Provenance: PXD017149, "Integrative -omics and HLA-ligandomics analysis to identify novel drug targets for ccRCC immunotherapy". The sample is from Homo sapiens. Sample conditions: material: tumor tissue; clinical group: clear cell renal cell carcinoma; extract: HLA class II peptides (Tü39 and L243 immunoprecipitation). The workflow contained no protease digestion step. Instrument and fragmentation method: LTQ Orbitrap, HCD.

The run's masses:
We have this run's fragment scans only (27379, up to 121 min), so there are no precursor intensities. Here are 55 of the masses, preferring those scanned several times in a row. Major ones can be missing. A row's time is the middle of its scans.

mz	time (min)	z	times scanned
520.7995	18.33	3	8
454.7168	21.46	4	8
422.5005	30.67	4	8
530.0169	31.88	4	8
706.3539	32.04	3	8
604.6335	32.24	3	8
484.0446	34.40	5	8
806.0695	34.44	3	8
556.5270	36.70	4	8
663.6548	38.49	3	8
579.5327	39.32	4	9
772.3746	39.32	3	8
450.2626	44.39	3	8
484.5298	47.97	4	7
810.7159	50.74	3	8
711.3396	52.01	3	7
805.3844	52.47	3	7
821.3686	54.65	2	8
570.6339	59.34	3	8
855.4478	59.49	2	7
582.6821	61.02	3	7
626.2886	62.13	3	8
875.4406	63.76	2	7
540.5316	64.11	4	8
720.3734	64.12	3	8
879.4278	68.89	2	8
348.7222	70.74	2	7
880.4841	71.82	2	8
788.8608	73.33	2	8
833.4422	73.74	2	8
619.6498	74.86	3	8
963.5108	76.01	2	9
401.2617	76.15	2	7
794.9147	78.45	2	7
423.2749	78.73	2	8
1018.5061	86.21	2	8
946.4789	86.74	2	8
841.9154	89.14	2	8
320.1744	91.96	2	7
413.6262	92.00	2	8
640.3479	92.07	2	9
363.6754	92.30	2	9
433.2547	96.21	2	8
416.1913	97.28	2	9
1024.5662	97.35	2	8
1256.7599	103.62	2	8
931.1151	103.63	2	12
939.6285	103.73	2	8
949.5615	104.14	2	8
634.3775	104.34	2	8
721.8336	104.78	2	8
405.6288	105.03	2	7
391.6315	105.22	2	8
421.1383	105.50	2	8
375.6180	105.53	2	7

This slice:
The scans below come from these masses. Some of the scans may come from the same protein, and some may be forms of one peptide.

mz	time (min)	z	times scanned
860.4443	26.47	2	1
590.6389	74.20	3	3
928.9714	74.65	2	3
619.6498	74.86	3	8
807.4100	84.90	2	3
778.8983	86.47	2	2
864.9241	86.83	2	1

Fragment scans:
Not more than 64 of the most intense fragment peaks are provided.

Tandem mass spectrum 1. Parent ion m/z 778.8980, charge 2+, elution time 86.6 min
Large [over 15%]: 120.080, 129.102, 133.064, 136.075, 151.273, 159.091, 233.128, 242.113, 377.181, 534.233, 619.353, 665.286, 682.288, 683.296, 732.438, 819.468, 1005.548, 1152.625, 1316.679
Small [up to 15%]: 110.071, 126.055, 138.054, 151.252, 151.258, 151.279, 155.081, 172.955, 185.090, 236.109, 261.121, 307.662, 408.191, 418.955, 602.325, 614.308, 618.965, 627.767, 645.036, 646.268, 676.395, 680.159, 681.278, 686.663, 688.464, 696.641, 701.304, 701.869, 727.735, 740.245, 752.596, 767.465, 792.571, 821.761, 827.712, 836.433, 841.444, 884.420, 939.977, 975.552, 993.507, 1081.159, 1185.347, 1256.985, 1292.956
Ions assigned: 619.353 is y5, 732.438 is y6, 819.468 is y7, 1005.548 is y8, 1152.625 is y9, 242.113 is b3, 602.325 is y5-NH3, 534.233 is b5-H2O, 408.191 is internal PYF, 120.080 is F immonium, 136.075 is Y immonium, 159.091 is W immonium
Leading candidate: SGPYFWSLPSRFL, secure
From: Basement membrane-specific heparan sulfate proteoglycan core protein (HSPG2, P98160)

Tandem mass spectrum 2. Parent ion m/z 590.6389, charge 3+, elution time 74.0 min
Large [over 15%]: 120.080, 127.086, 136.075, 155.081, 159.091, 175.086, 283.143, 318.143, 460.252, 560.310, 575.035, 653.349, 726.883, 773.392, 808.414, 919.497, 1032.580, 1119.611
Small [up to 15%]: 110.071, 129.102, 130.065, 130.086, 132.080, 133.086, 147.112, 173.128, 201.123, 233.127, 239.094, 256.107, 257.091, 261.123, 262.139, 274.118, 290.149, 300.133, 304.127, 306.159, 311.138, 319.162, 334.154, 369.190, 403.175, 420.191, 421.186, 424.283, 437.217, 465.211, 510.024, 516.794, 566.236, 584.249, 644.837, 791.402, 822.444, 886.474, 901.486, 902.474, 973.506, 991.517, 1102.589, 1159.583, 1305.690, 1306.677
Ions assigned: 147.112 is y1, 262.139 is y2, 319.162 is y3, 822.444 is y7, 919.497 is y8, 460.252 is y8²⁺, 1032.580 is y9, 516.794 is y9²⁺, 1119.611 is y10, 560.310 is y10²⁺, 1305.690 is y11, 653.349 is y11²⁺, 726.883 is y12²⁺, 808.414 is y13²⁺, 155.081 is b2, 318.143 is b3, 465.211 is b4, 129.102 is y1-H2O, 130.086 is y1-NH3, 901.486 is y8-H2O, 902.474 is y8-NH3, 1102.589 is y10-NH3, 644.837 is y11-NH3²⁺, 300.133 is b3-H2O, 127.086 is a2, 290.149 is a3, 437.217 is a4, 173.128 is internal SL-CO, 201.123 is internal SL, 233.127 is internal PY-CO, 256.107 is internal WS-H2O, 261.123 is internal PY, 274.118 is internal WS, 283.143 is internal YF-CO, 306.159 is internal FW-CO, 311.138 is internal YF, 334.154 is internal FW, 403.175 is internal FWS-H2O, 421.186 is internal FWS, 584.249 is internal YFWS, 120.080 is F immonium, 136.075 is Y immonium, 159.091 is W immonium
Leading candidate: GPYFWSLPSRFLGDK, secure
From: Basement membrane-specific heparan sulfate proteoglycan core protein (HSPG2, P98160)

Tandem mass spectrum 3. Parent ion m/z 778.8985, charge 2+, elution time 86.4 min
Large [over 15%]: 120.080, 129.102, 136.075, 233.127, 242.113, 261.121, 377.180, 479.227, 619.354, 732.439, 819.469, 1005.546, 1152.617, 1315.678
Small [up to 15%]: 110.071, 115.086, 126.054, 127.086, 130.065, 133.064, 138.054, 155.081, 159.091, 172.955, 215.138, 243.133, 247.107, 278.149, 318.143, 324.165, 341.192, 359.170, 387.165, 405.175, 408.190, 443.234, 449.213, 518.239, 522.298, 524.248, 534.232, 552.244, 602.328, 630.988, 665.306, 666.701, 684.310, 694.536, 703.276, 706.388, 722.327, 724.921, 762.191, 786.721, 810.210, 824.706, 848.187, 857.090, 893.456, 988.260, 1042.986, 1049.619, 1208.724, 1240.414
Same precursor as scan 1 and at about the same time. The peaks in common include that scan's b3, y5, y6, y7, y8 and y9.
Ions assigned: 522.298 is y4, 619.354 is y5, 732.439 is y6, 819.469 is y7, 1005.546 is y8, 1152.617 is y9, 1315.678 is y10, 242.113 is b3, 405.175 is b4, 552.244 is b5, 602.328 is y5-NH3, 387.165 is b4-H2O, 534.232 is b5-H2O, 377.180 is a4, 524.248 is a5, 127.086 is internal GP-CO, 155.081 is internal GP, 233.127 is internal PY-CO, 261.121 is internal PY, 318.143 is internal GPY, 341.192 is internal PSR, 408.190 is internal PYF, 120.080 is F immonium, 136.075 is Y immonium, 159.091 is W immonium
Leading candidate: SGPYFWSLPSRFL, secure
From: Basement membrane-specific heparan sulfate proteoglycan core protein (HSPG2, P98160)

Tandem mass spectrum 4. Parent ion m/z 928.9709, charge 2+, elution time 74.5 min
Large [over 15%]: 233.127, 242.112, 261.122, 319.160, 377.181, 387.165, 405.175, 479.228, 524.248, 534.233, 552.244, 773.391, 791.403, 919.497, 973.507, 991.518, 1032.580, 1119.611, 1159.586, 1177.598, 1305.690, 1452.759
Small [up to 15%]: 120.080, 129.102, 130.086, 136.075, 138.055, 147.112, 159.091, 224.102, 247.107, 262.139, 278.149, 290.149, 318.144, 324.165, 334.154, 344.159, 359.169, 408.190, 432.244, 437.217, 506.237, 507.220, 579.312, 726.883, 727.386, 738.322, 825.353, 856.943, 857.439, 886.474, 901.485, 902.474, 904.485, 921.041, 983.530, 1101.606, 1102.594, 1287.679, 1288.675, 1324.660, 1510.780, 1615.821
Relative to scan 2, this peptide measures about 87.03 Da heavier. The peaks in common include scan 2's y1, y2, y3, y8, y9, y10, y11 and y12²⁺. Shifted by that mass: scan 2's b2 to 242.112 (b3 here), b3 to 405.175 (b4 here), b4 to 552.244 (b5 here).
Ions assigned: 147.112 is y1, 262.139 is y2, 319.160 is y3, 432.244 is y4, 579.312 is y5, 919.497 is y8, 1032.580 is y9, 1119.611 is y10, 1305.690 is y11, 1452.759 is y12, 726.883 is y12²⁺, 1615.821 is y13, 856.943 is y14²⁺, 242.112 is b3, 405.175 is b4, 552.244 is b5, 738.322 is b6, 825.353 is b7, 129.102 is y1-H2O, 130.086 is y1-NH3, 901.485 is y8-H2O, 902.474 is y8-NH3, 1101.606 is y10-H2O, 1102.594 is y10-NH3, 1287.679 is y11-H2O, 1288.675 is y11-NH3, 224.102 is b3-H2O, 387.165 is b4-H2O, 534.233 is b5-H2O, 377.181 is a4, 524.248 is a5, 233.127 is internal PY-CO, 261.122 is internal PY, 318.144 is internal GPY, 334.154 is internal FW, 408.190 is internal PYF, 120.080 is F immonium, 136.075 is Y immonium, 159.091 is W immonium, 727.386 is y12²⁺ isotope, 857.439 is y14²⁺ isotope
Leading candidate: SGPYFWSLPSRFLGDK, secure
From: Basement membrane-specific heparan sulfate proteoglycan core protein (HSPG2, P98160)

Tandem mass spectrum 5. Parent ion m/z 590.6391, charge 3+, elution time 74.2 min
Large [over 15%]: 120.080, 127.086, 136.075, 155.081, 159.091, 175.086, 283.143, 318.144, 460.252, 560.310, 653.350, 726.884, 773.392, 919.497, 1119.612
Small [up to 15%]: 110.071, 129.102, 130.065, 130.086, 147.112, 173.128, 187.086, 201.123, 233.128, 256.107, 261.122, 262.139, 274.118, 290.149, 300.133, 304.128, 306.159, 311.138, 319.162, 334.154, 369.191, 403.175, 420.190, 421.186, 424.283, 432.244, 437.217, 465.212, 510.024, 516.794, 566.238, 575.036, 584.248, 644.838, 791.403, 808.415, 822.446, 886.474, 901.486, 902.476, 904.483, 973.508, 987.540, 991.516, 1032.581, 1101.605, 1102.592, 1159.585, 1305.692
Same precursor as scan 2 and at about the same time. The peaks in common include scan 2's y9, y9²⁺, y10, y10²⁺, y11, y11²⁺, y12²⁺ and y13²⁺.
Ions assigned: 147.112 is y1, 262.139 is y2, 319.162 is y3, 432.244 is y4, 822.446 is y7, 919.497 is y8, 460.252 is y8²⁺, 1032.581 is y9, 516.794 is y9²⁺, 1119.612 is y10, 560.310 is y10²⁺, 1305.692 is y11, 653.350 is y11²⁺, 726.884 is y12²⁺, 808.415 is y13²⁺, 155.081 is b2, 318.144 is b3, 465.212 is b4, 129.102 is y1-H2O, 130.086 is y1-NH3, 901.486 is y8-H2O, 902.476 is y8-NH3, 1101.605 is y10-H2O, 1102.592 is y10-NH3, 644.838 is y11-NH3²⁺, 300.133 is b3-H2O, 127.086 is a2, 290.149 is a3, 437.217 is a4, 173.128 is internal SL-CO, 201.123 is internal SL, 233.128 is internal PY-CO, 256.107 is internal WS-H2O, 261.122 is internal PY, 274.118 is internal WS, 283.143 is internal YF-CO, 306.159 is internal FW-CO, 311.138 is internal YF, 334.154 is internal FW, 403.175 is internal FWS-H2O, 421.186 is internal FWS, 584.248 is internal YFWS, 120.080 is F immonium, 136.075 is Y immonium, 159.091 is W immonium
Leading candidate: GPYFWSLPSRFLGDK, secure
From: Basement membrane-specific heparan sulfate proteoglycan core protein (HSPG2, P98160)

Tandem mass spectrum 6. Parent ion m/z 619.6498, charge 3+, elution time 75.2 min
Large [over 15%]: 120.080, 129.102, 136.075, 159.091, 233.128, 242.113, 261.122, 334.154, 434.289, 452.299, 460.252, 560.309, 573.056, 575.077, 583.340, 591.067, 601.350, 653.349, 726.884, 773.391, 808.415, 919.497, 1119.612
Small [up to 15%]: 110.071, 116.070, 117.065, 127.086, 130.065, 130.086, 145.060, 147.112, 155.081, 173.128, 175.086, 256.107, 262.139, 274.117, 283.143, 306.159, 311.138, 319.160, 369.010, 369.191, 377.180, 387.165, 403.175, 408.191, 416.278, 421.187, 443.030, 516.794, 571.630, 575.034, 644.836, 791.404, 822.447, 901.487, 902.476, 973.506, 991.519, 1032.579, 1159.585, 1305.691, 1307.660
The same neutral mass as scan 4, at another charge. The peaks in common include scan 4's y1, y2, y3, y8, y9, y10, y11 and y12²⁺.
Ions assigned: 147.112 is y1, 262.139 is y2, 319.160 is y3, 822.447 is y7, 919.497 is y8, 460.252 is y8²⁺, 1032.579 is y9, 516.794 is y9²⁺, 1119.612 is y10, 560.309 is y10²⁺, 1305.691 is y11, 653.349 is y11²⁺, 726.884 is y12²⁺, 808.415 is y13²⁺, 571.630 is y14³⁺, 145.060 is b2, 242.113 is b3, 129.102 is y1-H2O, 130.086 is y1-NH3, 901.487 is y8-H2O, 902.476 is y8-NH3, 644.836 is y11-NH3²⁺, 387.165 is b4-H2O, 117.065 is a2, 127.086 is internal GP-CO, 155.081 is internal GP, 233.128 is internal PY-CO, 256.107 is internal WS-H2O, 261.122 is internal PY, 274.117 is internal WS, 283.143 is internal YF-CO, 306.159 is internal FW-CO, 311.138 is internal YF, 334.154 is internal FW, 403.175 is internal FWS-H2O, 408.191 is internal PYF, 421.187 is internal FWS, 120.080 is F immonium, 136.075 is Y immonium, 159.091 is W immonium
Leading candidate: SGPYFWSLPSRFLGDK, secure
From: Basement membrane-specific heparan sulfate proteoglycan core protein (HSPG2, P98160)

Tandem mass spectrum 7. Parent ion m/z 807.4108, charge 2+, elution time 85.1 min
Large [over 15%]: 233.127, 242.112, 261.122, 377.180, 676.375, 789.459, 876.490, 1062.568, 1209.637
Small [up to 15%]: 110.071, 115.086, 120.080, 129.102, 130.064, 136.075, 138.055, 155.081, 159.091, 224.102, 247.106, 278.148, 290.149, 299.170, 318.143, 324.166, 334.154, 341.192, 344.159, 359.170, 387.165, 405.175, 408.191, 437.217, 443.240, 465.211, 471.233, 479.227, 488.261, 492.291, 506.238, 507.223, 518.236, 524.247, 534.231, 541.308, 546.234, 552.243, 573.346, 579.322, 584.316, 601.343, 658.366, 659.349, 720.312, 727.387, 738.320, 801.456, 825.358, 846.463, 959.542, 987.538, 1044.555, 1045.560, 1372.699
Relative to scan 3, the neutral mass is about 57.02 Da heavier. Recurring here: scan 3's b3, b4 and b5. Moved by the same mass: scan 3's y4 to 579.322 (y5 here), y5 to 676.375 (y6 here), y6 to 789.459 (y7 here), y7 to 876.490 (y8 here), y8 to 1062.568 (y9 here).
Ions assigned: 492.291 is y4, 579.322 is y5, 676.375 is y6, 789.459 is y7, 876.490 is y8, 1062.568 is y9, 1209.637 is y10, 1372.699 is y11, 242.112 is b3, 405.175 is b4, 552.243 is b5, 738.320 is b6, 825.358 is b7, 658.366 is y6-H2O, 659.349 is y6-NH3, 1044.555 is y9-H2O, 224.102 is b3-H2O, 387.165 is b4-H2O, 534.231 is b5-H2O, 720.312 is b6-H2O, 377.180 is a4, 524.247 is a5, 155.081 is internal GP, 233.127 is internal PY-CO, 261.122 is internal PY, 318.143 is internal GPY, 334.154 is internal FW, 341.192 is internal PSR, 408.191 is internal PYF, 465.211 is internal GPYF, 488.261 is internal PSRF, 601.343 is internal PSRFL, 120.080 is F immonium, 136.075 is Y immonium, 159.091 is W immonium, 1045.560 is y9-H2O isotope
Leading candidate: SGPYFWSLPSRFLG, secure
From: Basement membrane-specific heparan sulfate proteoglycan core protein (HSPG2, P98160)

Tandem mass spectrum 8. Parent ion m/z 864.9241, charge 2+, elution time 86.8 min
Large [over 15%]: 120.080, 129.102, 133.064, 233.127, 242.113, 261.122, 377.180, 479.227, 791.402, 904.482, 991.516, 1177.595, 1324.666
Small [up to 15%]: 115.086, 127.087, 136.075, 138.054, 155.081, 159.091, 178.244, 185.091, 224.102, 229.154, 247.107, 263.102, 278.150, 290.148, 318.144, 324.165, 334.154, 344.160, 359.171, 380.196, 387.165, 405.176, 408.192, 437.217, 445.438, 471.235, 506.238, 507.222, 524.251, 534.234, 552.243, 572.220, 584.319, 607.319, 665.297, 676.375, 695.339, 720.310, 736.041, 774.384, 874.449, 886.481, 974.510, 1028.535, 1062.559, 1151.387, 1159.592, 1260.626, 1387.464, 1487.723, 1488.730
Relative to scan 7, the neutral mass is about 115.03 Da heavier. The peaks in common include scan 7's b3, b4 and b5. Moved by the same mass: that scan's y4 to 607.319 (y5 here), y6 to 791.402 (y7 here), y7 to 904.482 (y8 here), y8 to 991.516 (y9 here), y9 to 1177.595 (y10 here).
Ions assigned: 607.319 is y5, 791.402 is y7, 904.482 is y8, 991.516 is y9, 1177.595 is y10, 1324.666 is y11, 1487.723 is y12, 242.113 is b3, 405.176 is b4, 552.243 is b5, 886.481 is y8-H2O, 1159.592 is y10-H2O, 224.102 is b3-H2O, 387.165 is b4-H2O, 534.234 is b5-H2O, 720.310 is b6-H2O, 377.180 is a4, 524.251 is a5, 127.087 is internal GP-CO, 155.081 is internal GP, 185.091 is internal PS, 233.127 is internal PY-CO, 261.122 is internal PY, 318.144 is internal GPY, 334.154 is internal FW, 408.192 is internal PYF, 120.080 is F immonium, 136.075 is Y immonium, 159.091 is W immonium, 1488.730 is y12 isotope
Leading candidate: SGPYFWSLPSRFLGD, secure
From: Basement membrane-specific heparan sulfate proteoglycan core protein (HSPG2, P98160)

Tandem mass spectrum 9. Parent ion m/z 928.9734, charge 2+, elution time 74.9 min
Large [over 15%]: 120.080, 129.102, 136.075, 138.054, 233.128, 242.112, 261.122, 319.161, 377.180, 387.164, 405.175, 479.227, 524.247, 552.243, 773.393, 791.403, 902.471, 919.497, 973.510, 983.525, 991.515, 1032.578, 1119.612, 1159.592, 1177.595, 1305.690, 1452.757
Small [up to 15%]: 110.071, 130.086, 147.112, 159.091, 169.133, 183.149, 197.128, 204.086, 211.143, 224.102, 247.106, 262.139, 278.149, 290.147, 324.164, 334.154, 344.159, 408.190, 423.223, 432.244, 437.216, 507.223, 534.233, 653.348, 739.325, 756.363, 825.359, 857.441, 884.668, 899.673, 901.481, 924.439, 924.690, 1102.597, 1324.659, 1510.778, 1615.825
The same neutral mass as scan 6, at another charge and at about the same time. Recurring here: that scan's y1, y2, y3, y8, y9, y10, y11 and y11²⁺.
Ions assigned: 147.112 is y1, 262.139 is y2, 319.161 is y3, 432.244 is y4, 919.497 is y8, 1032.578 is y9, 1119.612 is y10, 1305.690 is y11, 653.348 is y11²⁺, 1452.757 is y12, 1615.825 is y13, 242.112 is b3, 405.175 is b4, 552.243 is b5, 825.359 is b7, 129.102 is y1-H2O, 130.086 is y1-NH3, 901.481 is y8-H2O, 902.471 is y8-NH3, 224.102 is b3-H2O, 387.164 is b4-H2O, 534.233 is b5-H2O, 377.180 is a4, 524.247 is a5, 183.149 is internal LP-CO, 211.143 is internal LP, 233.128 is internal PY-CO, 261.122 is internal PY, 334.154 is internal FW, 408.190 is internal PYF, 120.080 is F immonium, 136.075 is Y immonium, 159.091 is W immonium
Leading candidate: SGPYFWSLPSRFLGDK, secure
From: Basement membrane-specific heparan sulfate proteoglycan core protein (HSPG2, P98160)

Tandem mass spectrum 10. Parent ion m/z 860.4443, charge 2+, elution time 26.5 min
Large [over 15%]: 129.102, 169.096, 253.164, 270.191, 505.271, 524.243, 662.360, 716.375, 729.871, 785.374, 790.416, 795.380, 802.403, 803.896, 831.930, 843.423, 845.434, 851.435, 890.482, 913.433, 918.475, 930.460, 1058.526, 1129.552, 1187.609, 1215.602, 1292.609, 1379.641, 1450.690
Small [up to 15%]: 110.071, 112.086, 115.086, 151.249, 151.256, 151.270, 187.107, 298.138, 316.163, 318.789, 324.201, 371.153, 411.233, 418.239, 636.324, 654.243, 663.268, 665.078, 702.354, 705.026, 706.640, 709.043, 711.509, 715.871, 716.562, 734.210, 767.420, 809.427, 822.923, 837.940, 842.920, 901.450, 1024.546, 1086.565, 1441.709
Ions assigned: 418.239 is y4, 505.271 is y5, 802.403 is y8, 930.460 is y9, 1058.526 is y10, 1129.552 is y11, 1292.609 is y12, 1379.641 is y13, 1450.690 is y14, 803.896 is y15²⁺, 270.191 is b2, 662.360 is b6, 790.416 is b7, 918.475 is b8, 1086.565 is b10, 1215.602 is b11, 729.871 is b13²⁺, 822.923 is b15²⁺, 785.374 is y8-NH3, 913.433 is y9-NH3, 795.380 is y15-NH3²⁺, 253.164 is b2-NH3, 324.201 is b3-NH3, 411.233 is b4-NH3, 901.450 is b8-NH3, 1441.709 is b13-NH3, 890.482 is a8, 1187.609 is a11, 851.435 is p-H2O²⁺, 169.096 is internal PA, 187.107 is internal VS, 298.138 is internal PAE, 112.086 is R-NH3 immonium
Leading candidate: IRASYAQQPAESRVSG, secure
From: Basement membrane-specific heparan sulfate proteoglycan core protein (HSPG2, P98160)

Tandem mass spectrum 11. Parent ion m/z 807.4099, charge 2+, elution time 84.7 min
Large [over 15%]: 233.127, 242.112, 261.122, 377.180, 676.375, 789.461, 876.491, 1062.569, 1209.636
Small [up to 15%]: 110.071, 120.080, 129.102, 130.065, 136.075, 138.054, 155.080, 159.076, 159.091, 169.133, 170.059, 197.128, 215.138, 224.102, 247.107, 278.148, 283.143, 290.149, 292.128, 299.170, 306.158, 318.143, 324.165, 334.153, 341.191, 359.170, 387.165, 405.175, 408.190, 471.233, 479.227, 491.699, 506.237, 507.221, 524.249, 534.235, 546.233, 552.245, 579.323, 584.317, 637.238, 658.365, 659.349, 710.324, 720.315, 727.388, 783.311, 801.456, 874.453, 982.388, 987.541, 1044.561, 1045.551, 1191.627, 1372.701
Same precursor as scan 7 and at about the same time. Shared peaks include scan 7's b5, y5, y6, y7, y8, y9, y10 and y11.
Ions assigned: 579.323 is y5, 676.375 is y6, 789.461 is y7, 876.491 is y8, 1062.569 is y9, 1209.636 is y10, 1372.701 is y11, 242.112 is b3, 405.175 is b4, 552.245 is b5, 658.365 is y6-H2O, 659.349 is y6-NH3, 1044.561 is y9-H2O, 1045.551 is y9-NH3, 1191.627 is y10-H2O, 224.102 is b3-H2O, 387.165 is b4-H2O, 534.235 is b5-H2O, 720.315 is b6-H2O, 377.180 is a4, 524.249 is a5, 155.080 is internal GP, 233.127 is internal PY-CO, 261.122 is internal PY, 306.158 is internal FW-CO, 318.143 is internal GPY, 334.153 is internal FW, 341.191 is internal PSR, 408.190 is internal PYF, 120.080 is F immonium, 136.075 is Y immonium, 159.091 is W immonium
Leading candidate: SGPYFWSLPSRFLG, secure
From: Basement membrane-specific heparan sulfate proteoglycan core protein (HSPG2, P98160)

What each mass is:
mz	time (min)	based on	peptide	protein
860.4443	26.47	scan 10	IRASYAQQPAESRVSG	HSPG2
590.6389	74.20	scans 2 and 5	GPYFWSLPSRFLGDK	HSPG2
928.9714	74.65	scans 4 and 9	SGPYFWSLPSRFLGDK	HSPG2
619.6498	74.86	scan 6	SGPYFWSLPSRFLGDK	HSPG2
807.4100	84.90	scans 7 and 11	SGPYFWSLPSRFLG	HSPG2
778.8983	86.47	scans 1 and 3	SGPYFWSLPSRFL	HSPG2
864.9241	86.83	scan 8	SGPYFWSLPSRFLGD	HSPG2

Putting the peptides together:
- Scans 1, 2, 3, 4, 5, 6, 7, 8, 9, 10 and 11: 6 peptides of Basement membrane-specific heparan sulfate proteoglycan core protein (HSPG2, P98160). These scans cover residues 986-1001 and 1089-1104 of its 4391 residues.